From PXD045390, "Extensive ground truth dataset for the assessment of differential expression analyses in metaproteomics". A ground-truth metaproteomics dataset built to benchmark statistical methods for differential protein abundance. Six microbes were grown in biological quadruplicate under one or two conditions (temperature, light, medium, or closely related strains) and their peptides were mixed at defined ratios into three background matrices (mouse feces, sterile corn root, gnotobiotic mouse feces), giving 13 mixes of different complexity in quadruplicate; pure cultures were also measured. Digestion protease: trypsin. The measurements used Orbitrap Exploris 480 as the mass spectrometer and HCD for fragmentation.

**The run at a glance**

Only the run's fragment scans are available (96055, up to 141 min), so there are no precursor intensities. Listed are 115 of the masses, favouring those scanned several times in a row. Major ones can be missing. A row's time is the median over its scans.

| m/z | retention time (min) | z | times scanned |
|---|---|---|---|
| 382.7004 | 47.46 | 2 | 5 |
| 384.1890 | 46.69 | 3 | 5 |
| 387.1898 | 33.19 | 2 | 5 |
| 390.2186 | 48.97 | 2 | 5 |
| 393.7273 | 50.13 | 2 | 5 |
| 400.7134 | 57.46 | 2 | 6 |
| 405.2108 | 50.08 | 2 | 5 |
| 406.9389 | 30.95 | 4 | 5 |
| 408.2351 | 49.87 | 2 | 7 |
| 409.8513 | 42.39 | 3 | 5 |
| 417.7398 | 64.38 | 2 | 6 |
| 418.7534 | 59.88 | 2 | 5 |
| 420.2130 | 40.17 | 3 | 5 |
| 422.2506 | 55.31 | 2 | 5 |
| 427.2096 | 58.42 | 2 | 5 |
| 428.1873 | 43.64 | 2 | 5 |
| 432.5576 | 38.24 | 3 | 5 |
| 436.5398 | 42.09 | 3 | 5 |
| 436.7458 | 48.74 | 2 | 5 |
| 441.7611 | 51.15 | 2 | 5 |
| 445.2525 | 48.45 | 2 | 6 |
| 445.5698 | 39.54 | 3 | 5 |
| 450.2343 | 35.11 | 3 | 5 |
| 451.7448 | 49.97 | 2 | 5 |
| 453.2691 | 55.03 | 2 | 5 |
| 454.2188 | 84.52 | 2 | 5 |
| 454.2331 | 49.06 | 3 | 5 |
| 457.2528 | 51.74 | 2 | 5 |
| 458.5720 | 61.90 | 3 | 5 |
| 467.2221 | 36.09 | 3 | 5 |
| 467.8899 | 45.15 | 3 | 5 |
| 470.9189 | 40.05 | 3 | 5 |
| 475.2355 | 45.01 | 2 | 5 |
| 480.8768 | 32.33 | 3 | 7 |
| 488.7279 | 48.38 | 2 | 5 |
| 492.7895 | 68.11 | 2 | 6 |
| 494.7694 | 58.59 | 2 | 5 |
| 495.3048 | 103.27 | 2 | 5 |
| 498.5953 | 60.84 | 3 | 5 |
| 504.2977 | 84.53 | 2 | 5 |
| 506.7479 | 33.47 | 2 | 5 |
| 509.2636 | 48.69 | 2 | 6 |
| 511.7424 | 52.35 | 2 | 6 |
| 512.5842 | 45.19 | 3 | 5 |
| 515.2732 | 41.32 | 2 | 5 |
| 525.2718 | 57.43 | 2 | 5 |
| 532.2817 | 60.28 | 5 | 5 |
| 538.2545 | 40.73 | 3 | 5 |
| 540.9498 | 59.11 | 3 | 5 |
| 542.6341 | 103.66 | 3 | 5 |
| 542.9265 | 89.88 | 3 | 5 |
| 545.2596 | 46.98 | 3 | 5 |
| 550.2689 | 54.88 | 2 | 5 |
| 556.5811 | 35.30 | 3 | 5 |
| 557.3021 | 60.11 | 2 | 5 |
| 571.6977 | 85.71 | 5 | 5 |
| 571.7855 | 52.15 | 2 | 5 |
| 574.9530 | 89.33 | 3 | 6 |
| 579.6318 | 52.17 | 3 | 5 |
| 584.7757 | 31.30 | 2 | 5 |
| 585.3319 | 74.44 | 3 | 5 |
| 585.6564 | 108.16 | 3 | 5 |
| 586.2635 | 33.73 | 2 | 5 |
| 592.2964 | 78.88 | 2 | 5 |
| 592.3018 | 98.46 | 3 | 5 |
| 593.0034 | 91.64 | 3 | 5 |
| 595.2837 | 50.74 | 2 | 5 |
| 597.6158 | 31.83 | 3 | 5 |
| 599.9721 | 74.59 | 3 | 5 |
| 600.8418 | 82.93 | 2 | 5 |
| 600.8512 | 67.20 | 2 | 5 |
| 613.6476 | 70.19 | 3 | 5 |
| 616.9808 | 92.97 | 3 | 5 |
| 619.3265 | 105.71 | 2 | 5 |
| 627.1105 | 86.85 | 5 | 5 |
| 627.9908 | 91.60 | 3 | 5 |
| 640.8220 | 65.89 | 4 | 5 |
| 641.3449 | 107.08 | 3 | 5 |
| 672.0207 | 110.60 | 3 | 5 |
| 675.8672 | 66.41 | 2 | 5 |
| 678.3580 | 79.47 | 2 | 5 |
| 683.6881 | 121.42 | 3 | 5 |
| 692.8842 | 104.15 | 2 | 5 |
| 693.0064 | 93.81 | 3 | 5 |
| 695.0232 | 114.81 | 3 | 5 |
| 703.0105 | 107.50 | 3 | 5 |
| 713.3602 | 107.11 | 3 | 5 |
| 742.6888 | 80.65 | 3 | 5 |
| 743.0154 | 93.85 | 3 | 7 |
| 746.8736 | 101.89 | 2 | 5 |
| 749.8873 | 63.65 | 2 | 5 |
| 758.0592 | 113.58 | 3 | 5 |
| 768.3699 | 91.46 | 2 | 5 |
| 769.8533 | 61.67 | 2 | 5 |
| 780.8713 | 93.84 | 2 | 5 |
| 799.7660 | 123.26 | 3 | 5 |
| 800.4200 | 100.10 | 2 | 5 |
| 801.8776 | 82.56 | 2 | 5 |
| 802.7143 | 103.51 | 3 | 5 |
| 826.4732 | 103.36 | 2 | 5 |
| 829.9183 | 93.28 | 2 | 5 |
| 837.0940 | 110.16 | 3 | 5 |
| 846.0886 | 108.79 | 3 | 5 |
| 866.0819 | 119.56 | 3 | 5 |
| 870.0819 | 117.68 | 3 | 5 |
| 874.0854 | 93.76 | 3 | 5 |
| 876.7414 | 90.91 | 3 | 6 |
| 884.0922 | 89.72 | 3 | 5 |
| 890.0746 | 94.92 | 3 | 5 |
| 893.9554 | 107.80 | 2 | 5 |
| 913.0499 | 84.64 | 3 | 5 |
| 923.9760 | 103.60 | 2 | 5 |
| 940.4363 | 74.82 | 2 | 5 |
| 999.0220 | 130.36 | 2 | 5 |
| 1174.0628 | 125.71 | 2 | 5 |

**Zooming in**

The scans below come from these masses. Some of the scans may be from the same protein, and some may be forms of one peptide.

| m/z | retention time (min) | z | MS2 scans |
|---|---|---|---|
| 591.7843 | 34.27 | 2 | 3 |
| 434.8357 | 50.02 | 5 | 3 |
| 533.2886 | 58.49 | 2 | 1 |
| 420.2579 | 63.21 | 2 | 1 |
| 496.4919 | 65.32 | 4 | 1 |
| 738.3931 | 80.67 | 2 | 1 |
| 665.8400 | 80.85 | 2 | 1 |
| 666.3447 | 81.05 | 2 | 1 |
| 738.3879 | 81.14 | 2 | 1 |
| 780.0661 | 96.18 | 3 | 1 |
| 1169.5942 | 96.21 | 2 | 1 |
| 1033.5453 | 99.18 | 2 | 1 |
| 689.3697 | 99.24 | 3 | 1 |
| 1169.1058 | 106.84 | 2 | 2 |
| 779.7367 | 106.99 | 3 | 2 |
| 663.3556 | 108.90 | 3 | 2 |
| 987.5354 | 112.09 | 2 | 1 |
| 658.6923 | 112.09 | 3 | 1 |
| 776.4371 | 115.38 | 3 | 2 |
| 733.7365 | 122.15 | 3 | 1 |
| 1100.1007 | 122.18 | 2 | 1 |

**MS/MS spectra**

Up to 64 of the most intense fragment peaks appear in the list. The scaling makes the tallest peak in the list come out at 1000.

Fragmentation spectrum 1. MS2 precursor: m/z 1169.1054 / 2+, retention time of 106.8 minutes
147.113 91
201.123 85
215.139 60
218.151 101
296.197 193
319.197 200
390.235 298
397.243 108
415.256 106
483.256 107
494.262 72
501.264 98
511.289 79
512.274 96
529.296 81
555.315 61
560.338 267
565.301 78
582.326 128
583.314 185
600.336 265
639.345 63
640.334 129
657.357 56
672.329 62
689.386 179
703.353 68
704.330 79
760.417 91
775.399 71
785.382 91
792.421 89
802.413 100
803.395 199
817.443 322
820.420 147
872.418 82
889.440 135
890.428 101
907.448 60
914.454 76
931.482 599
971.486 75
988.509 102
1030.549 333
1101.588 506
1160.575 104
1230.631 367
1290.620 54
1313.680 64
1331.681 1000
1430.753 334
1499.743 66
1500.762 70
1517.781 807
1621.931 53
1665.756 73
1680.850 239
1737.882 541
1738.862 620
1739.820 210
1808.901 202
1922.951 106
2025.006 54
Matched peaks: 147.113 = y(1) +K; 218.151 = y(2) +A; 319.197 = y(3) +T; 390.235 = y(4) +A; 560.338 = y(6) +GL; 689.386 = y(7) +E; 760.417 = y(8) +A; 817.443 = y(9) +G; 931.482 = y(10) +N; 1030.549 = y(11) +V; 1101.588 = y(12) +A; 1230.631 = y(13) +E; 1331.681 = y(14) +T; 1430.753 = y(15) +V; 1517.781 = y(16) +S; 1680.850 = y(17) +Y; 1737.882 = y(18) +G; 1808.901 = y(19) +A; 1922.951 = y(20) +N; 201.123 = b(2) +VT; 415.256 = b(4) +LT; 529.296 = b(5) +N; 600.336 = b(6) +A; 657.357 = b(7) +G; 820.420 = b(8) +Y; 907.448 = b(9) +S; 914.454 = y(10)-NH3; 1313.680 = y(14)-H2O; 1500.762 = y(16)-NH3; 296.197 = b(3)-H2O; 397.243 = b(4)-H2O; 511.289 = b(5)-H2O; 512.274 = b(5)-NH3; 582.326 = b(6)-H2O; 583.314 = b(6)-NH3; 639.345 = b(7)-H2O; 640.334 = b(7)-NH3; 802.413 = b(8)-H2O; 803.395 = b(8)-NH3; 889.440 = b(9)-H2O; 890.428 = b(9)-NH3; 988.509 = b(10)-H2O; 1290.620 = b(13)-NH3; 792.421 = a(8); 1160.575 = precursor-NH3 2+; 215.139 = TL internal
Top hit: VTLTNAGYSVTEAVNGAEGLATAK [0.99]

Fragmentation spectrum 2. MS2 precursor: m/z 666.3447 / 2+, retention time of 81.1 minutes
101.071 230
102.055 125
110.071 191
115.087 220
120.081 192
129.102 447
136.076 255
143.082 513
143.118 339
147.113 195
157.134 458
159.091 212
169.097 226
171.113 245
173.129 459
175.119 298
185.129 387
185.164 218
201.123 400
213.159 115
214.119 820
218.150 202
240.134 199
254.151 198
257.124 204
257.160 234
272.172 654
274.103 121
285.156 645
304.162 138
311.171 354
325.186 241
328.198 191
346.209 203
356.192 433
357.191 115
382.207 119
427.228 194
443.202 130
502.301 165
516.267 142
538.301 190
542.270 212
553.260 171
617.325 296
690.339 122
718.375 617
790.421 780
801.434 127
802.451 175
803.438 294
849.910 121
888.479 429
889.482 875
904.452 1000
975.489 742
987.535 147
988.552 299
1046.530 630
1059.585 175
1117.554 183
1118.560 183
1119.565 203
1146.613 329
Matched peaks: 175.119 = y(1) +R; 304.162 = y(2) +E; 617.325 = y(5) +ALE; 718.375 = y(6) +T; 904.452 = y(7) +W; 975.489 = y(8) +A; 1046.530 = y(9) +A; 1117.554 = y(10) +A; 143.082 = b(2) +AA; 214.119 = b(3) +A; 285.156 = b(4) +A; 356.192 = b(5) +A; 427.228 = b(6) +A; 115.087 = a(2); 257.160 = a(4); 328.198 = a(5); 102.055 = Imm-E; 159.091 = Imm-W; 1118.560 = y(10) M+1; 1119.565 = y(10) M+2
Top hit: AAAAAAWTALEER as its M+1 isotope [0.99]

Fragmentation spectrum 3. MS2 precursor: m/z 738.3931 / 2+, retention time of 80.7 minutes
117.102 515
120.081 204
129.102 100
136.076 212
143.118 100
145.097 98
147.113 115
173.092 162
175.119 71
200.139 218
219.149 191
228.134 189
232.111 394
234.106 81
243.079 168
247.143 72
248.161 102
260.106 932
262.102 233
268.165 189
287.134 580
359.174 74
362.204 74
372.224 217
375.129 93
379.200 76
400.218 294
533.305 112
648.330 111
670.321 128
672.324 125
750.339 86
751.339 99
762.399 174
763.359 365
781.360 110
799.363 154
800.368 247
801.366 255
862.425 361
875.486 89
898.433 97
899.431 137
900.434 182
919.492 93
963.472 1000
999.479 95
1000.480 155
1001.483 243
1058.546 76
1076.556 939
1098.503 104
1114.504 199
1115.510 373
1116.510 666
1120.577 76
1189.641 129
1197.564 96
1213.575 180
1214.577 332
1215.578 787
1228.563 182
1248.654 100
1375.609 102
Matched peaks: 175.119 = y(1) +R; 533.305 = y(5); 648.330 = y(6) +D; 763.359 = y(7) +D; 862.425 = y(8) +V; 963.472 = y(9) +T; 1076.556 = y(10) +L; 1189.641 = y(11) +I; 173.092 = b(2) +TA; 287.134 = b(3) +N; 400.218 = b(4) +I; 1058.546 = y(10)-H2O; 145.097 = a(2); 372.224 = a(4)
Top hit: TANILTVDDSASIR [0.90]
Apparently also in the isolation window: VC[Carbamidomethyl]VDTVESGFMTK (2+), giving 147.113 = y(1); 248.161 = y(2); 260.106 = b(2); 359.174 = b(3); 379.200 = y(3); 670.321 = y(6); 799.363 = y(7); 898.433 = y(8); 999.479 = y(9); 1114.504 = y(10); 1213.575 = y(11)

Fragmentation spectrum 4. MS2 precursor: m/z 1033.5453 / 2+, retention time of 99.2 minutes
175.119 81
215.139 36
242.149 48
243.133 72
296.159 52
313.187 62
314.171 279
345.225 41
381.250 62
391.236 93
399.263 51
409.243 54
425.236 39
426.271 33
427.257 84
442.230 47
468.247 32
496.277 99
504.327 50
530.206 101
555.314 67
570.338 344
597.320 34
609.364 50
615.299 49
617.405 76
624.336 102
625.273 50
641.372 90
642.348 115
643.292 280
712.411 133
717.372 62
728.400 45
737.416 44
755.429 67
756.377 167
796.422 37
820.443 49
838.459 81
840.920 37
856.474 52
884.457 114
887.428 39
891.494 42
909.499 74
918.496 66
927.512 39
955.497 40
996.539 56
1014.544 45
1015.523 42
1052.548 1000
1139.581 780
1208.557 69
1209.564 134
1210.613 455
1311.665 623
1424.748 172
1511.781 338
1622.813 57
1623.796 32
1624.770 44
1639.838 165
Matched peaks: 175.119 = y(1) +R; 345.225 = y(3) +GI; 570.338 = y(5) +PQ; 641.372 = y(6) +A; 712.411 = y(7) +A; 884.457 = y(9) +GD; 955.497 = y(10) +A; 1052.548 = y(11) +P; 1139.581 = y(12) +S; 1210.613 = y(13) +A; 1311.665 = y(14) +T; 1424.748 = y(15) +L; 1511.781 = y(16) +S; 1639.838 = y(17) +Q; 243.133 = b(2) +EL; 314.171 = b(3) +A; 427.257 = b(4) +I; 555.314 = b(5) +Q; 642.348 = b(6) +S; 755.429 = b(7) +L; 856.474 = b(8) +T; 927.512 = b(9) +A; 1014.544 = b(10) +S; 1622.813 = y(17)-NH3; 296.159 = b(3)-H2O; 409.243 = b(4)-H2O; 624.336 = b(6)-H2O; 737.416 = b(7)-H2O; 838.459 = b(8)-H2O; 909.499 = b(9)-H2O; 996.539 = b(10)-H2O; 215.139 = a(2); 399.263 = a(4); 242.149 = IQ internal; 313.187 = AIQ internal; 426.271 = LAIQ internal
Top hit: ELAIQSLTASPAGDAAPQGIR [0.99]

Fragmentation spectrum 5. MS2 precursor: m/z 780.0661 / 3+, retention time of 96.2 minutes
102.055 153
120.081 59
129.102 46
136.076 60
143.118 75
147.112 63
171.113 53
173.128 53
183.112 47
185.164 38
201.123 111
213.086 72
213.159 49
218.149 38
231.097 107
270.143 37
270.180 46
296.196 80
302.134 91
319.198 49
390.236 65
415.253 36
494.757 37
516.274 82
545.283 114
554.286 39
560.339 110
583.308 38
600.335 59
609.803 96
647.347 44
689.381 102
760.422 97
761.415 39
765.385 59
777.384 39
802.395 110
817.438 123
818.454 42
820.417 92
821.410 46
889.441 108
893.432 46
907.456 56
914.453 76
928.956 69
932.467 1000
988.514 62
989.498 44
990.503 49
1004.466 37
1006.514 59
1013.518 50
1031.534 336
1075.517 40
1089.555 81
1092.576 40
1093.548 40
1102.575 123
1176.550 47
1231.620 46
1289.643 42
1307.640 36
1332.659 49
Against scan 1, the neutral mass is about 0.98 Da heavier. Shared peaks include scan 1's y(1), y(2), y(3), y(4), y(6), y(7), y(8) and y(9). Moved by the same mass: that scan's y(10) to 932.467, y(11) to 1031.534, y(12) to 1102.575, y(13) to 1231.620, y(14) to 1332.659.
Matched peaks: 147.112 = y(1) +K; 218.149 = y(2) +A; 319.198 = y(3) +T; 390.236 = y(4) +A; 560.339 = y(6) +GL; 689.381 = y(7) +E; 760.422 = y(8) +A; 817.438 = y(9) +G; 932.467 = y(10) +N[Deamidated]; 1031.534 = y(11) +V; 516.274 = y(11) 2+; 1102.575 = y(12) +A; 1231.620 = y(13) +E; 1332.659 = y(14) +T; 201.123 = b(2) +VT; 415.253 = b(4) +LT; 600.335 = b(6) +NA; 820.417 = b(8) +GY; 907.456 = b(9) +S; 1006.514 = b(10) +V; 1307.640 = b(13) +TEA; 129.102 = y(1)-H2O; 914.453 = y(10)-H2O; 1013.518 = y(11)-H2O; 1004.466 = y(21)-NH3 2+; 183.112 = b(2)-H2O; 296.196 = b(3)-H2O; 583.308 = b(6)-NH3; 802.395 = b(8)-H2O; 889.441 = b(9)-H2O; 988.514 = b(10)-H2O; 989.498 = b(10)-NH3; 1089.555 = b(11)-H2O; 1289.643 = b(13)-H2O; 173.128 = a(2); 143.118 = AV-CO internal; 171.113 = AV internal; 213.086 = TE-H2O internal; 231.097 = TE internal; 302.134 = TEA internal; 102.055 = Imm-E; 136.076 = Imm-Y; 990.503 = b(10)-NH3 M+1
Top hit: VTLTNAGYSVTEAVN[Deamidated]GAEGLATAK [0.99]

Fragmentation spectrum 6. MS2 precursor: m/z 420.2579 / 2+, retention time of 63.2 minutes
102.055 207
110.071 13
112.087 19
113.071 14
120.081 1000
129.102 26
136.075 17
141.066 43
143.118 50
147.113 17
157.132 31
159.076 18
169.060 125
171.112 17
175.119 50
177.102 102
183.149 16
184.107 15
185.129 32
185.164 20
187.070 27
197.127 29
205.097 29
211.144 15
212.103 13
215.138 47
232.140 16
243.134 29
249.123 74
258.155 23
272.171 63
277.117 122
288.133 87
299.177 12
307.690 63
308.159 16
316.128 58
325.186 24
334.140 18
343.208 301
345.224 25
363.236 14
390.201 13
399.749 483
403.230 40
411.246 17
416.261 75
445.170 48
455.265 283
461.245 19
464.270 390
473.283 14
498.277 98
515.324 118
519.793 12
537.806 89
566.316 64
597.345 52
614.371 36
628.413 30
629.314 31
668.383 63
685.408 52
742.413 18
Matched peaks: 175.119 = y(1) +R; 232.140 = y(2) +G; 345.224 = y(3) +I; 416.261 = y(4) +A; 515.324 = y(5) +V; 628.413 = y(6) +L; 363.236 = y(7) 2+ +P; 212.103 = b(2) +NP; 325.186 = b(3) +L; 308.159 = b(3)-NH3; 184.107 = a(2); 112.087 = Imm-R-NH3
Top hit: NPLVAIGR [0.90]

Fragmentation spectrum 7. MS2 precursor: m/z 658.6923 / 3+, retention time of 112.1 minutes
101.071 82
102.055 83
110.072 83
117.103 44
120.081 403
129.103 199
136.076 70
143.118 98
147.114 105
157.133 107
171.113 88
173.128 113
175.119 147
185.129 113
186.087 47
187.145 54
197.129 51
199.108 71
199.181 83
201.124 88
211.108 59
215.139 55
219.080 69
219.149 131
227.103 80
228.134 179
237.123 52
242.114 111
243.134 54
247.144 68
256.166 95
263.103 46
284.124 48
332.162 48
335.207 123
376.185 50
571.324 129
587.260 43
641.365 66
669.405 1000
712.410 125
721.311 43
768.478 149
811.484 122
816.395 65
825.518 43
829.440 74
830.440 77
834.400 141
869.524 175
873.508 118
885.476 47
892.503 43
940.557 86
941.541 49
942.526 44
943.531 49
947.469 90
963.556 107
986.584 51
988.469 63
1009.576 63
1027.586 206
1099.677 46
Matched peaks: 175.119 = y(1) +R; 669.405 = y(6); 335.207 = y(6) 2+; 768.478 = y(7) +V; 869.524 = y(8) +T; 940.557 = y(9) +A; 1027.586 = y(10) +S; 228.134 = b(2) +VQ; 721.311 = b(7); 834.400 = b(8) +L; 1009.576 = y(10)-H2O; 211.108 = b(2)-NH3; 816.395 = b(8)-H2O; 101.071 = Imm-Q; 102.055 = Imm-E; 136.076 = Imm-Y
Top hit: VQEGYGSLISATVPNVALR [0.99]

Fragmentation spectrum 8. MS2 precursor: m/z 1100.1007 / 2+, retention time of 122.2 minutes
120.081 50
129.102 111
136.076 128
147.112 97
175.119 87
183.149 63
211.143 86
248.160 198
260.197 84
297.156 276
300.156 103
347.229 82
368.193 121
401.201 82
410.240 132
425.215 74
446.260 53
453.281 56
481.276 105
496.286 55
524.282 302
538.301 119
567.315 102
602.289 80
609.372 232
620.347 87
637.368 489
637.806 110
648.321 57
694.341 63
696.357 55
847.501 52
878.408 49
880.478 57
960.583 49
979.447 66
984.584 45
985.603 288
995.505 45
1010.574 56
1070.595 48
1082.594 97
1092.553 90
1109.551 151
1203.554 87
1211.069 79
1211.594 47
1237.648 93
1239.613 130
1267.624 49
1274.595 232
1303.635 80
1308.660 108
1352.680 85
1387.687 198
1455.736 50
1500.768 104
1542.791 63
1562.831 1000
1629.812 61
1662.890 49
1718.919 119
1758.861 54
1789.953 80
Matched peaks: 147.112 = y(1) +K; 260.197 = y(2) +L; 446.260 = y(4) +AD; 648.321 = y(6) +SD; 878.408 = y(8) +TE; 979.447 = y(9) +T; 1092.553 = y(10) +L; 1239.613 = y(11) +F; 1352.680 = y(12) +I; 1562.831 = y(14) +PI; 1718.919 = y(16) +GV; 1789.953 = y(17) +A; 211.143 = b(2) +LP; 410.240 = b(4) +AQ; 481.276 = b(5) +A; 538.301 = b(6) +G; 637.368 = b(7) +V; 847.501 = b(9) +PI; 960.583 = b(10) +I; 129.102 = y(1)-H2O; 620.347 = b(7)-NH3; 183.149 = a(2); 453.281 = a(5); 609.372 = a(7); 297.156 = PAQ internal; 300.156 = ADL internal; 368.193 = PAQA internal; 425.215 = PAQAG internal; 524.282 = PAQAGV internal; 120.081 = Imm-F
Top hit: LPAQAGVPIIFLTTESDADLK [0.99]

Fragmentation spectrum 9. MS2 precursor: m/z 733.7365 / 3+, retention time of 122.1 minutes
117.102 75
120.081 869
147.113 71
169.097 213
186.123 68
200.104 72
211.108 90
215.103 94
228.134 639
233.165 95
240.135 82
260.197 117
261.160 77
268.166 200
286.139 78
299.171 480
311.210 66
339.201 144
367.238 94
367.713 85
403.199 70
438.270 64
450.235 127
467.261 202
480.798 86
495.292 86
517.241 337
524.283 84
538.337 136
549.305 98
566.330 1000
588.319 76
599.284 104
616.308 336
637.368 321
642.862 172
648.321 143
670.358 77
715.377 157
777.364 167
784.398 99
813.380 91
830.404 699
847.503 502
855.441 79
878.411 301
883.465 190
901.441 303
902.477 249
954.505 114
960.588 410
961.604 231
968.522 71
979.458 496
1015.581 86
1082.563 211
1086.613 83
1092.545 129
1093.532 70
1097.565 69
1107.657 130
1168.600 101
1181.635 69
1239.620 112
The same neutral mass as scan 8, in a different charge state and at about the same time. Recurring here: scan 8's b(10), y(1), y(2), y(6), y(8), y(9), y(10) and y(11).
Matched peaks: 147.113 = y(1) +K; 260.197 = y(2) +L; 648.321 = y(6); 777.364 = y(7) +E; 878.411 = y(8) +T; 979.458 = y(9) +T; 1092.545 = y(10) +L; 1239.620 = y(11) +F; 637.368 = b(7); 847.503 = b(9) +PI; 960.588 = b(10) +I; 1107.657 = b(11) +F; 228.134 = AGV internal; 367.238 = GVPI internal; 524.283 = PAQAGV internal; 120.081 = Imm-F
Top hit: LPAQAGVPIIFLTTESDADLK [0.98]

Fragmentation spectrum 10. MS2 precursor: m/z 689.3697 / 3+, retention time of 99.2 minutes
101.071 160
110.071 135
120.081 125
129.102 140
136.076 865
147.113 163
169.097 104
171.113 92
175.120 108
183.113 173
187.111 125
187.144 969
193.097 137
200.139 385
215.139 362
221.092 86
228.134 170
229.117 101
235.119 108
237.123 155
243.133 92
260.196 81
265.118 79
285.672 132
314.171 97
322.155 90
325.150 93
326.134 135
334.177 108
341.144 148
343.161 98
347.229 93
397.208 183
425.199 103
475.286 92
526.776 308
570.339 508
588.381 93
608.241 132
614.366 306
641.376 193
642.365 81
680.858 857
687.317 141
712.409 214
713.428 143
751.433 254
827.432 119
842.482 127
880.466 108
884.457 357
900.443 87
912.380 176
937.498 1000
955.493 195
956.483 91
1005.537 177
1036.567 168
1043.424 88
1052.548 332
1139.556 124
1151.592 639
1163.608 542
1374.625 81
Same neutral mass as scan 4, in a different charge state and at about the same time. The peaks in common include that scan's b(3), y(1), y(5), y(6), y(7), y(9), y(10) and y(11).
Matched peaks: 175.120 = y(1) +R; 570.339 = y(5); 285.672 = y(5) 2+; 641.376 = y(6) +A; 712.409 = y(7) +A; 827.432 = y(8) +D; 884.457 = y(9) +G; 955.493 = y(10) +A; 1052.548 = y(11) +P; 526.776 = y(11) 2+; 243.133 = b(2) +EL; 314.171 = b(3) +A; 937.498 = y(10)-H2O; 215.139 = a(2); 341.144 = PAGD internal; 101.071 = Imm-Q
Top hit: ELAIQSLTASPAGDAAPQGIR [0.99]

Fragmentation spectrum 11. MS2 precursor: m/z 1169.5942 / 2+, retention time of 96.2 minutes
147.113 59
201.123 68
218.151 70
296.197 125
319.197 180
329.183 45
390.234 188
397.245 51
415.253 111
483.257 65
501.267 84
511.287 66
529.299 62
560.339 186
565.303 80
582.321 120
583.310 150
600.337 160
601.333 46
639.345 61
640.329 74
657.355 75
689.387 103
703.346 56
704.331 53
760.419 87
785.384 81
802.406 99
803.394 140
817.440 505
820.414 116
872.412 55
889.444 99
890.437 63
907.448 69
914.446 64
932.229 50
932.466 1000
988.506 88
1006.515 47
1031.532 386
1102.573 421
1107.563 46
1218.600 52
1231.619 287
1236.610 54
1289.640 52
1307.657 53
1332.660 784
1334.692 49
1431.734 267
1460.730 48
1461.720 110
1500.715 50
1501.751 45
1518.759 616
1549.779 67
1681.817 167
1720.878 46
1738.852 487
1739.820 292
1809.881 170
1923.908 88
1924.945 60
The same neutral mass as scan 5, in a different charge state and at about the same time. Shared peaks include scan 5's y(7), y(8), y(9), y(10), y(11), y(12), y(13) and y(14).
Matched peaks: 147.113 = y(1) +K; 218.151 = y(2) +A; 319.197 = y(3) +T; 390.234 = y(4) +A; 560.339 = y(6) +GL; 689.387 = y(7) +E; 760.419 = y(8) +A; 817.440 = y(9) +G; 932.466 = y(10) +N[Deamidated]; 1031.532 = y(11) +V; 1102.573 = y(12) +A; 1231.619 = y(13) +E; 1332.660 = y(14) +T; 1431.734 = y(15) +V; 1518.759 = y(16) +S; 1681.817 = y(17) +Y; 1738.852 = y(18) +G; 1809.881 = y(19) +A; 1923.908 = y(20) +N; 201.123 = b(2) +VT; 415.253 = b(4) +LT; 529.299 = b(5) +N; 600.337 = b(6) +A; 657.355 = b(7) +G; 820.414 = b(8) +Y; 907.448 = b(9) +S; 1006.515 = b(10) +V; 1107.563 = b(11) +T; 1236.610 = b(12) +E; 1307.657 = b(13) +A; 914.446 = y(10)-H2O; 1501.751 = y(16)-NH3; 296.197 = b(3)-H2O; 397.245 = b(4)-H2O; 511.287 = b(5)-H2O; 582.321 = b(6)-H2O; 583.310 = b(6)-NH3; 639.345 = b(7)-H2O; 640.329 = b(7)-NH3; 802.406 = b(8)-H2O; 803.394 = b(8)-NH3; 889.444 = b(9)-H2O; 890.437 = b(9)-NH3; 988.506 = b(10)-H2O; 1218.600 = b(12)-H2O; 1289.640 = b(13)-H2O; 329.183 = LTN internal
Top hit: VTLTNAGYSVTEAVN[Deamidated]GAEGLATAK [0.99]

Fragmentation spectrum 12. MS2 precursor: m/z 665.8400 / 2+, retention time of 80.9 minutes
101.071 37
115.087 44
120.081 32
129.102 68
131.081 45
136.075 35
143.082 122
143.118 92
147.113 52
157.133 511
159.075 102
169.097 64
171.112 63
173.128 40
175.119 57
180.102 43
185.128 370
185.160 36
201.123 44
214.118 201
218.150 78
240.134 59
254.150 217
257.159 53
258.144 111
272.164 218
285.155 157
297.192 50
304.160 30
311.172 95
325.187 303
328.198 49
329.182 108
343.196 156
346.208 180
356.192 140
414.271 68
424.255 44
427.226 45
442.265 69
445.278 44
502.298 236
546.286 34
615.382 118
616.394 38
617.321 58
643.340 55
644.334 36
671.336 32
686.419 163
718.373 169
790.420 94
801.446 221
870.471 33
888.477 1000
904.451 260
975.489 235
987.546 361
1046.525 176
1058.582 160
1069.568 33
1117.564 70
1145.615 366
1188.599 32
Matched peaks: 175.119 = y(1) +R; 304.160 = y(2) +E; 546.286 = y(4) +LE; 617.321 = y(5) +A; 718.373 = y(6) +T; 904.451 = y(7) +W; 975.489 = y(8) +A; 1046.525 = y(9) +A; 1117.564 = y(10) +A; 1188.599 = y(11) +A; 143.082 = b(2) +AA; 214.118 = b(3) +A; 285.155 = b(4) +A; 356.192 = b(5) +A; 427.226 = b(6) +A; 115.087 = a(2); 257.159 = a(4); 328.198 = a(5)
Top hit: AAAAAAWTALEER [0.99]
Apparently also in the isolation window: ALSAVSDALGVGAAK (2+), giving 147.113 = y(1); 185.128 = b(2); 218.150 = y(2); 343.196 = b(4); 346.208 = y(4); 442.265 = b(5); 445.278 = y(5); 502.298 = y(6); 615.382 = y(7); 686.419 = y(8); 801.446 = y(9); 888.477 = y(10); 987.546 = y(11); 1058.582 = y(12); 1145.615 = y(13)

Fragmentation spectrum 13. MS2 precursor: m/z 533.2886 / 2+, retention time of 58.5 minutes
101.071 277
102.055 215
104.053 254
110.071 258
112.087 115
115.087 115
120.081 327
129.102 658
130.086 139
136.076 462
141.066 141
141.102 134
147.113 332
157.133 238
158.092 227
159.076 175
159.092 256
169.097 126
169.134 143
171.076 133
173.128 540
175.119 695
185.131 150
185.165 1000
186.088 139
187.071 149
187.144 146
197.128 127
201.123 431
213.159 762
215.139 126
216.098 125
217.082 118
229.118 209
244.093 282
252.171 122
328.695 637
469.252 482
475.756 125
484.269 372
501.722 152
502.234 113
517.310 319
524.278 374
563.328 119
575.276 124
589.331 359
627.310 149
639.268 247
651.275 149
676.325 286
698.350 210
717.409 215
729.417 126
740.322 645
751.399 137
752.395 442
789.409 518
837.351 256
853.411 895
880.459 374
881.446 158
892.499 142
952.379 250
Matched peaks: 175.119 = y(1) +R; 517.310 = y(5); 469.252 = y(9) 2+; 186.088 = b(2) +QG; 101.071 = a(1); 158.092 = a(2); 524.278 = precursor-H2O 2+; 112.087 = Imm-R-NH3; 136.076 = Imm-Y
Top hit: QGYTVTIAGR [0.65]; alternatively VLLTDTTM[Oxidation]R [0.05]
Different peptides fit this precursor.

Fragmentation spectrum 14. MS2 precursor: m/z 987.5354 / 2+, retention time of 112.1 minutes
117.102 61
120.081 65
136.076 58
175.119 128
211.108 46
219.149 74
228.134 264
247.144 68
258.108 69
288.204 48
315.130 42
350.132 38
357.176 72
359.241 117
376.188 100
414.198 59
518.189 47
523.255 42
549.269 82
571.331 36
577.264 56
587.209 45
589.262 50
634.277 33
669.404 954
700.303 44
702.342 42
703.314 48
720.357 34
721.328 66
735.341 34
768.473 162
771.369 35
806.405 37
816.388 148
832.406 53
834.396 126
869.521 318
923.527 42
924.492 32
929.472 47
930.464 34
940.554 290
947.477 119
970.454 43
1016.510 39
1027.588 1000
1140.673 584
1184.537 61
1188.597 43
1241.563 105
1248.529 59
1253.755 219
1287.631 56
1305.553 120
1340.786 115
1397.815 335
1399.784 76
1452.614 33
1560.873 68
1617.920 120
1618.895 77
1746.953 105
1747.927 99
The same neutral mass as scan 7, in a different charge state and at about the same time. The peaks in common include scan 7's b(2), b(8), y(1), y(6), y(7), y(8), y(9) and y(10).
Matched peaks: 175.119 = y(1) +R; 288.204 = y(2) +L; 359.241 = y(3) +A; 669.404 = y(6) +PNV; 768.473 = y(7) +V; 869.521 = y(8) +T; 940.554 = y(9) +A; 1027.588 = y(10) +S; 1140.673 = y(11) +I; 1253.755 = y(12) +L; 1340.786 = y(13) +S; 1397.815 = y(14) +G; 1560.873 = y(15) +Y; 1746.953 = y(17) +EG; 228.134 = b(2) +VQ; 357.176 = b(3) +E; 414.198 = b(4) +G; 577.264 = b(5) +Y; 634.277 = b(6) +G; 834.396 = b(8) +SL; 947.477 = b(9) +I; 923.527 = y(9)-NH3; 211.108 = b(2)-NH3; 816.388 = b(8)-H2O; 929.472 = b(9)-H2O; 930.464 = b(9)-NH3; 1016.510 = b(10)-H2O; 1188.597 = b(12)-H2O; 549.269 = a(5); 806.405 = a(8); 258.108 = QE internal; 315.130 = QEG internal; 350.132 = EGY internal; 136.076 = Imm-Y
Top hit: VQEGYGSLISATVPNVALR [0.99]

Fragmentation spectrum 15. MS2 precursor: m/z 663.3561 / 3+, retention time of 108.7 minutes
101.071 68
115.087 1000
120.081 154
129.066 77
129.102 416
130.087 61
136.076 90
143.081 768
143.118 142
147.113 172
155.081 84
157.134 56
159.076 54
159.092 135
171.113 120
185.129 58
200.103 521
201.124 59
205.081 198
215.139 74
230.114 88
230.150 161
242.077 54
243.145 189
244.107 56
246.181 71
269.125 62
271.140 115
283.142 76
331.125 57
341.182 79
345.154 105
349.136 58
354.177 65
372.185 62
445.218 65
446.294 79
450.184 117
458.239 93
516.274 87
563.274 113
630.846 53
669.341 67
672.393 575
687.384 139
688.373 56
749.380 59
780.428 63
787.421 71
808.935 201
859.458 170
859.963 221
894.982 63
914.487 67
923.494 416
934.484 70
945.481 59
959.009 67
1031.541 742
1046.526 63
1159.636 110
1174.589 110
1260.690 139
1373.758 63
Matched peaks: 147.113 = y(1) +K; 246.181 = y(2) +V; 446.294 = y(4) +SL; 672.393 = y(6) +PE; 787.421 = y(7) +D; 934.484 = y(8) +F; 1031.541 = y(9) +P; 516.274 = y(9) 2+; 1159.636 = y(10) +K; 1260.690 = y(11) +T; 630.846 = y(11) 2+; 1373.758 = y(12) +L; 687.384 = y(12) 2+; 780.428 = y(13) 2+ +W; 808.935 = y(14) 2+ +G; 859.458 = y(15) 2+ +T; 894.982 = y(16) 2+ +A; 923.494 = y(17) 2+ +G; 959.009 = y(18) 2+ +A; 143.081 = b(2) +AA; 200.103 = b(3) +G; 271.140 = b(4) +A; 372.185 = b(5) +T; 129.102 = y(1)-H2O; 130.087 = y(1)-NH3; 215.139 = y(4)-NH3 2+; 914.487 = y(17)-H2O 2+; 354.177 = b(5)-H2O; 115.087 = a(2); 243.145 = a(4); 101.071 = AG-CO internal; 129.066 = AG internal; 159.076 = TG internal; 201.124 = SL internal; 230.114 = GAT internal; 230.150 = TK internal; 244.107 = GW internal; 345.154 = TGW internal; 458.239 = TGWL internal; 120.081 = Imm-F; 159.092 = Imm-W; 859.963 = y(15) 2+ M+1
Top hit: AAGATGWLTKPFDPESLVK [0.99]

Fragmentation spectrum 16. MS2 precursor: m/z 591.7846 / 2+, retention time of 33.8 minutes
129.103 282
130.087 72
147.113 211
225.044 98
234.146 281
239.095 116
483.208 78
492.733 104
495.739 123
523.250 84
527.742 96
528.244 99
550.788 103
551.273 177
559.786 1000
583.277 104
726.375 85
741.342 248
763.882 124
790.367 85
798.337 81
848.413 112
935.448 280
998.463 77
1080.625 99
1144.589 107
Matched peaks: nothing assigned
Top hit: no confident match

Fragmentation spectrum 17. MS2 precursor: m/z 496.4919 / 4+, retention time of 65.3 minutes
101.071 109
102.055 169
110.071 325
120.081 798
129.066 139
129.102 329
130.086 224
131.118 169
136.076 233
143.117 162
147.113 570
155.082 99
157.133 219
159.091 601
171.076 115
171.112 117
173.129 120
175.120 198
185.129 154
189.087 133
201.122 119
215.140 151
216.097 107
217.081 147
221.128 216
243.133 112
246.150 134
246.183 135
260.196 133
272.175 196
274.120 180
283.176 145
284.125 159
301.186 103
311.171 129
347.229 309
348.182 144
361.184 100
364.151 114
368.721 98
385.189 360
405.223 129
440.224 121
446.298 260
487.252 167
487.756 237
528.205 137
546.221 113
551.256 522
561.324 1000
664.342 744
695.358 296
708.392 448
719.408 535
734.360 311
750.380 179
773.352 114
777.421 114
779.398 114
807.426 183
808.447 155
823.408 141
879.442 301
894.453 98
Matched peaks: 175.120 = y(1) +R; 695.358 = y(7); 348.182 = y(7) 2+; 808.447 = y(8) +L; 734.360 = y(15) 2+; 217.081 = b(2) +TD; 189.087 = a(2); 110.071 = Imm-H; 136.076 = Imm-Y; 159.091 = Imm-W
Top hit: TDWIGGSYSHALPGHASAR [0.90]

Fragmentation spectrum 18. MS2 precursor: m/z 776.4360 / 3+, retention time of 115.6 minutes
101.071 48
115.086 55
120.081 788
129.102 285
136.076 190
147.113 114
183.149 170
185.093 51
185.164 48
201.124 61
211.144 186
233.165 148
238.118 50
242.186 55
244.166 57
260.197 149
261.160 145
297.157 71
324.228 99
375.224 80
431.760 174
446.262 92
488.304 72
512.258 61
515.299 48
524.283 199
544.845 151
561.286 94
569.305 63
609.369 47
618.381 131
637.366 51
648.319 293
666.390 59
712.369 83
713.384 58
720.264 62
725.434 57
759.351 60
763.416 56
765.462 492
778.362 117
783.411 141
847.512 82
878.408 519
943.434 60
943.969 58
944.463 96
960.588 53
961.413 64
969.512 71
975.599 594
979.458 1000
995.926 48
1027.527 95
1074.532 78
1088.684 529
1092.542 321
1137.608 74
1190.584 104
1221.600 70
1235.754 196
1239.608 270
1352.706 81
Against scan 9, this peptide measures about 128.10 Da heavier. The peaks in common include scan 9's y(1), y(2), y(6), y(8), y(9), y(10) and y(11). Moved by the same mass: that scan's b(7) to 765.462 (b(8) here), b(9) to 975.599 (b(10) here), b(10) to 1088.684 (b(11) here), b(11) to 1235.754 (b(12) here).
Matched peaks: 147.113 = y(1) +K; 260.197 = y(2) +L; 375.224 = y(3) +D; 446.262 = y(4) +A; 561.286 = y(5) +D; 648.319 = y(6) +S; 878.408 = y(8) +TE; 979.458 = y(9) +T; 1092.542 = y(10) +L; 1239.608 = y(11) +F; 1352.706 = y(12) +I; 242.186 = b(2) +KL; 609.369 = b(6); 666.390 = b(7) +G; 765.462 = b(8) +V; 431.760 = b(9) 2+ +P; 975.599 = b(10) +I; 488.304 = b(10) 2+; 1088.684 = b(11) +I; 544.845 = b(11) 2+; 1235.754 = b(12) +F; 618.381 = b(12) 2+; 129.102 = y(1)-H2O; 759.351 = y(7)-H2O; 1074.532 = y(10)-H2O; 1221.600 = y(11)-H2O; 261.160 = b(5)-NH3 2+; 183.149 = LP-CO internal; 211.144 = LP internal; 297.157 = PAQ internal; 324.228 = PII internal; 524.283 = PAQAGV internal; 101.071 = Imm-Q; 120.081 = Imm-F
Top hit: KLPAQAGVPIIFLTTESDADLK [0.99]

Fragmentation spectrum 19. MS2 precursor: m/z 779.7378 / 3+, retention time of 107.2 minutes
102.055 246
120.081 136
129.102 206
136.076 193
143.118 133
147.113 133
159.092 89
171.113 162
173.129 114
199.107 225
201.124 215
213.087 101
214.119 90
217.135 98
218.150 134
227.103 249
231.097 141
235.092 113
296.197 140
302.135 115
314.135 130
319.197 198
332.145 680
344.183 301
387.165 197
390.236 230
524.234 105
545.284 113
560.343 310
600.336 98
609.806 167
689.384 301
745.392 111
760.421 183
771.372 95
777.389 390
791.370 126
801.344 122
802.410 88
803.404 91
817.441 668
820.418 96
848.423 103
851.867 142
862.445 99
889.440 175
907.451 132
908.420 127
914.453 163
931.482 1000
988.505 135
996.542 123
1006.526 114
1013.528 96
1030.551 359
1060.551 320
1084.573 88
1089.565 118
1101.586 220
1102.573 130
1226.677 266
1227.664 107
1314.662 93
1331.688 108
Same neutral mass as scan 1, in a different charge state and at about the same time. The peaks in common include scan 1's y(6), y(7), y(8), y(9), y(10), y(11), y(12) and y(14).
Matched peaks: 147.113 = y(1) +K; 218.150 = y(2) +A; 319.197 = y(3) +T; 390.236 = y(4) +A; 560.343 = y(6) +GL; 689.384 = y(7) +E; 760.421 = y(8) +A; 817.441 = y(9) +G; 931.482 = y(10) +N; 1030.551 = y(11) +V; 1101.586 = y(12) +A; 1331.688 = y(14) +TE; 201.124 = b(2) +VT; 600.336 = b(6); 820.418 = b(8) +GY; 907.451 = b(9) +S; 1006.526 = b(10) +V; 129.102 = y(1)-H2O; 914.453 = y(10)-NH3; 1013.528 = y(11)-NH3; 1084.573 = y(12)-NH3; 1314.662 = y(14)-NH3; 296.197 = b(3)-H2O; 802.410 = b(8)-H2O; 803.404 = b(8)-NH3; 889.440 = b(9)-H2O; 988.505 = b(10)-H2O; 1089.565 = b(11)-H2O; 173.129 = a(2); 143.118 = AV-CO internal; 171.113 = AV internal; 213.087 = TE-H2O internal; 214.119 = VN internal; 231.097 = TE internal; 302.135 = TEA internal; 102.055 = Imm-E; 136.076 = Imm-Y
Top hit: VTLTNAGYSVTEAVNGAEGLATAK [0.99]

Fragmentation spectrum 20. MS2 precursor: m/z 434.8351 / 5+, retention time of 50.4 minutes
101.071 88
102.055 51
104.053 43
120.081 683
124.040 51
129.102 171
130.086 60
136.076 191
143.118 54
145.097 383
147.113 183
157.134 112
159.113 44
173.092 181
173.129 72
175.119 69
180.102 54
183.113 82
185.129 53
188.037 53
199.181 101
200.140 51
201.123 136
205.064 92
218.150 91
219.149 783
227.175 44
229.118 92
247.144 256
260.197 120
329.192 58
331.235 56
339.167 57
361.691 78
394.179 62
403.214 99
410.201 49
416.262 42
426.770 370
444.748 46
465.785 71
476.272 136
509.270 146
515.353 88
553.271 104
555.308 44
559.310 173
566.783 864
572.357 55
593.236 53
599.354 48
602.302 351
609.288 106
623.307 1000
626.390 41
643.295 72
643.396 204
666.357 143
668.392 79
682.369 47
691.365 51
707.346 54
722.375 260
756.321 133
Matched peaks: nothing assigned
Top hit: unidentified

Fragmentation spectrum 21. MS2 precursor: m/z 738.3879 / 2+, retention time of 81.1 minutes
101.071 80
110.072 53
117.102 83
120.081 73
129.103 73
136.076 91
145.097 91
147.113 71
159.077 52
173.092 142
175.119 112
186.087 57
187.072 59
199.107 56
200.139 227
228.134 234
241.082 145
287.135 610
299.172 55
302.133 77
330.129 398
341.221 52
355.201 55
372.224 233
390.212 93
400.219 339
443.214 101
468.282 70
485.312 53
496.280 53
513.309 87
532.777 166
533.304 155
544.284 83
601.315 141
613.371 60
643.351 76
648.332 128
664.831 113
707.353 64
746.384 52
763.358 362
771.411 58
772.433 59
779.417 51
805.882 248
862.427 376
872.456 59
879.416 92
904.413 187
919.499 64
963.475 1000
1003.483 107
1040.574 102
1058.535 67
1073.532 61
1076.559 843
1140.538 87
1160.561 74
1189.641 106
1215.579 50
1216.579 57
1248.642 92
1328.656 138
The same precursor as scan 3 and at about the same time. The peaks in common include that scan's y(1), y(5), y(6), y(7), y(8), y(9), y(10) and y(11).
Matched peaks: 175.119 = y(1) +R; 533.304 = y(5); 648.332 = y(6) +D; 763.358 = y(7) +D; 862.427 = y(8) +V; 963.475 = y(9) +T; 1076.559 = y(10) +L; 1189.641 = y(11) +I; 173.092 = b(2) +TA; 287.135 = b(3) +N; 400.219 = b(4) +I; 513.309 = b(5) +L; 496.280 = b(5)-NH3; 145.097 = a(2); 372.224 = a(4); 485.312 = a(5); 159.077 = SA internal; 186.087 = AN internal; 200.139 = NI-CO internal; 228.134 = NI internal; 299.172 = ANI internal; 330.129 = VDD internal; 341.221 = NIL internal
Top hit: TANILTVDDSASIR [0.99]

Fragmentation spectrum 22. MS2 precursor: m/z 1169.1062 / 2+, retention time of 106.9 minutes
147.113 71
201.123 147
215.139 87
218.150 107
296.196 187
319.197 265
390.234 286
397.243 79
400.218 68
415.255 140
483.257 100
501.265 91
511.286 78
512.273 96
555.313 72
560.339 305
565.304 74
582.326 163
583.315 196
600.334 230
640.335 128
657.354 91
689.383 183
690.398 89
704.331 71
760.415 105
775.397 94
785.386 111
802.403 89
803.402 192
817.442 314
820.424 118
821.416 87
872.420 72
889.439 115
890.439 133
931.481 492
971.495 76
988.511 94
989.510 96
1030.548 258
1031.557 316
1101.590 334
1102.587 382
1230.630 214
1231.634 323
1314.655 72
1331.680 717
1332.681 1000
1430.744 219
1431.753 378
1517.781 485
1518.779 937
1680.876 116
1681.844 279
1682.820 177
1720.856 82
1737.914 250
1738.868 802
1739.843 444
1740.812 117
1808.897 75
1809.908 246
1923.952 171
Same precursor as scan 1 and at about the same time. Recurring here: that scan's y(10), y(11), y(12), y(13), y(14), y(15), y(16) and y(19).
Matched peaks: 147.113 = y(1) +K; 218.150 = y(2) +A; 319.197 = y(3) +T; 390.234 = y(4) +A; 560.339 = y(6) +GL; 689.383 = y(7) +E; 760.415 = y(8) +A; 817.442 = y(9) +G; 931.481 = y(10) +N; 1030.548 = y(11) +V; 1101.590 = y(12) +A; 1230.630 = y(13) +E; 1331.680 = y(14) +T; 1430.744 = y(15) +V; 1517.781 = y(16) +S; 1808.897 = y(19) +AGY; 201.123 = b(2) +VT; 415.255 = b(4) +LT; 600.334 = b(6) +NA; 657.354 = b(7) +G; 820.424 = b(8) +Y; 1314.655 = y(14)-NH3; 296.196 = b(3)-H2O; 397.243 = b(4)-H2O; 511.286 = b(5)-H2O; 512.273 = b(5)-NH3; 582.326 = b(6)-H2O; 640.335 = b(7)-NH3; 802.403 = b(8)-H2O; 889.439 = b(9)-H2O; 988.511 = b(10)-H2O; 215.139 = TL internal; 400.218 = LTNA internal; 989.510 = b(10)-H2O M+1; 1031.557 = y(11) M+1; 1102.587 = y(12) M+1; 1231.634 = y(13) M+1; 1332.681 = y(14) M+1; 1431.753 = y(15) M+1
Top hit: VTLTNAGYSVTEAVNGAEGLATAK [0.99]

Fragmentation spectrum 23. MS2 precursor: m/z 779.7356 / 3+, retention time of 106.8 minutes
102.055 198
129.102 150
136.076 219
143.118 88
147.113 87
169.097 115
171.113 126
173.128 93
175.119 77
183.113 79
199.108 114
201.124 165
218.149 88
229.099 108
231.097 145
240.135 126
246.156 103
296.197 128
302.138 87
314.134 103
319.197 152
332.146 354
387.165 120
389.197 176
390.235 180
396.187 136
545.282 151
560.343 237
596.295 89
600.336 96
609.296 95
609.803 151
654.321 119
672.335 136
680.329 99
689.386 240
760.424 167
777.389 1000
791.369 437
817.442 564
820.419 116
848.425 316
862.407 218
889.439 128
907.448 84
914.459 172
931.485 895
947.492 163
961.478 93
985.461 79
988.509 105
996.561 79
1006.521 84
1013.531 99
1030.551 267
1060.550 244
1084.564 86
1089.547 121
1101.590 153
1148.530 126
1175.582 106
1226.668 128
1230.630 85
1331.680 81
Same precursor as scan 19 and at about the same time. Recurring here: scan 19's y(6), y(7), y(8), y(9), y(10), y(11), y(12) and y(14).
Matched peaks: 147.113 = y(1) +K; 218.149 = y(2) +A; 319.197 = y(3) +T; 390.235 = y(4) +A; 560.343 = y(6) +GL; 689.386 = y(7) +E; 760.424 = y(8) +A; 817.442 = y(9) +G; 931.485 = y(10) +N; 1030.551 = y(11) +V; 1101.590 = y(12) +A; 1230.630 = y(13) +E; 1331.680 = y(14) +T; 201.124 = b(2) +VT; 600.336 = b(6); 820.419 = b(8) +GY; 907.448 = b(9) +S; 1006.521 = b(10) +V; 129.102 = y(1)-H2O; 914.459 = y(10)-NH3; 1013.531 = y(11)-NH3; 1084.564 = y(12)-NH3; 183.113 = b(2)-H2O; 296.197 = b(3)-H2O; 889.439 = b(9)-H2O; 988.509 = b(10)-H2O; 1089.547 = b(11)-H2O; 173.128 = a(2); 143.118 = AV-CO internal; 171.113 = AV internal; 231.097 = TE internal; 102.055 = Imm-E; 136.076 = Imm-Y
Top hit: VTLTNAGYSVTEAVNGAEGLATAK [0.99]
Apparently also in the isolation window: EKWDLPTDYPM[Oxidation]VAPAYAEAR (3+), giving 175.119 = y(1); 246.156 = y(2); 609.296 = y(5); 672.335 = b(5); 777.389 = y(7); 848.425 = y(8); 947.492 = y(9); 985.461 = b(8); 1148.530 = b(9)

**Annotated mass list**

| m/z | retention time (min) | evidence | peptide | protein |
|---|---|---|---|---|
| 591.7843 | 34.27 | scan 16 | unknown | - |
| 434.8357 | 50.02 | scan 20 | unknown | - |
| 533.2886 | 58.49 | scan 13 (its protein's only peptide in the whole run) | QGYTVTIAGR (uncertain) | Short-chain dehydrogenase/reductase (Q1MBZ4), if the peptide is right (rests on one peptide) |
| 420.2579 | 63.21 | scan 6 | NPLVAIGR | Tryptophan 2-monooxygenase (Q1M4S1) |
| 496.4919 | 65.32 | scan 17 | TDWIGGSYSHALPGHASAR | Tryptophan 2-monooxygenase (Q1M4S1) |
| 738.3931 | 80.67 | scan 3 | TANILTVDDSASIR | cheY3 |
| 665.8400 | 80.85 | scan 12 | AAAAAAWTALEER | Tryptophan 2-monooxygenase (Q1M4S1) |
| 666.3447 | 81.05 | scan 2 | AAAAAAWTALEER as its M+1 isotope | Tryptophan 2-monooxygenase (Q1M4S1) |
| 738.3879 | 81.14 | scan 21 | TANILTVDDSASIR | cheY3 |
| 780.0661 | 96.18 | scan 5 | VTLTNAGYSVTEAVN[Deamidated]GAEGLATAK | cheY3 |
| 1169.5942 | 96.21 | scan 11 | VTLTNAGYSVTEAVN[Deamidated]GAEGLATAK | cheY3 |
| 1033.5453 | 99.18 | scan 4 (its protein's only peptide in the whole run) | ELAIQSLTASPAGDAAPQGIR | sn-glycerol-3-phosphate-binding periplasmic protein UgpB (Q1MCN3) (rests on one peptide) |
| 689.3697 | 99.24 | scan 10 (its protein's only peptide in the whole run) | ELAIQSLTASPAGDAAPQGIR | sn-glycerol-3-phosphate-binding periplasmic protein UgpB (Q1MCN3) (rests on one peptide) |
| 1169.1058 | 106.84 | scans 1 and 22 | VTLTNAGYSVTEAVNGAEGLATAK | cheY3 |
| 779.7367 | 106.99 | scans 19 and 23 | VTLTNAGYSVTEAVNGAEGLATAK | cheY3 |
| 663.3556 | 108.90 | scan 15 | AAGATGWLTKPFDPESLVK | cheY3 |
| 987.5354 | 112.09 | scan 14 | VQEGYGSLISATVPNVALR | Tryptophan 2-monooxygenase (Q1M4S1) |
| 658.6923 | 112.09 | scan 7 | VQEGYGSLISATVPNVALR | Tryptophan 2-monooxygenase (Q1M4S1) |
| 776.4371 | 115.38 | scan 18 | KLPAQAGVPIIFLTTESDADLK | cheY3 |
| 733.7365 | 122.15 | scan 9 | LPAQAGVPIIFLTTESDADLK | cheY3 |
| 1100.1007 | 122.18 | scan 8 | LPAQAGVPIIFLTTESDADLK | cheY3 |

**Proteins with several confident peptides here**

- Scans 1, 3, 5, 8, 9, 11, 15, 18, 19, 21, 22 and 23: 5 peptides of CheY3-response regulator of secondary chemotaxis operon (cheY3, Q1MC06, Rhizobium johnstonii). These scans cover residues 2-15, 20-43, 70-91 and 96-114 of its 122 residues.
- Scans 2, 6, 7, 12, 14 and 17: 4 peptides of Tryptophan 2-monooxygenase (pRL120187, Q1M4S1, Rhizobium johnstonii). These scans cover residues 64-71, 99-111, 170-188 and 344-362 of its 409 residues.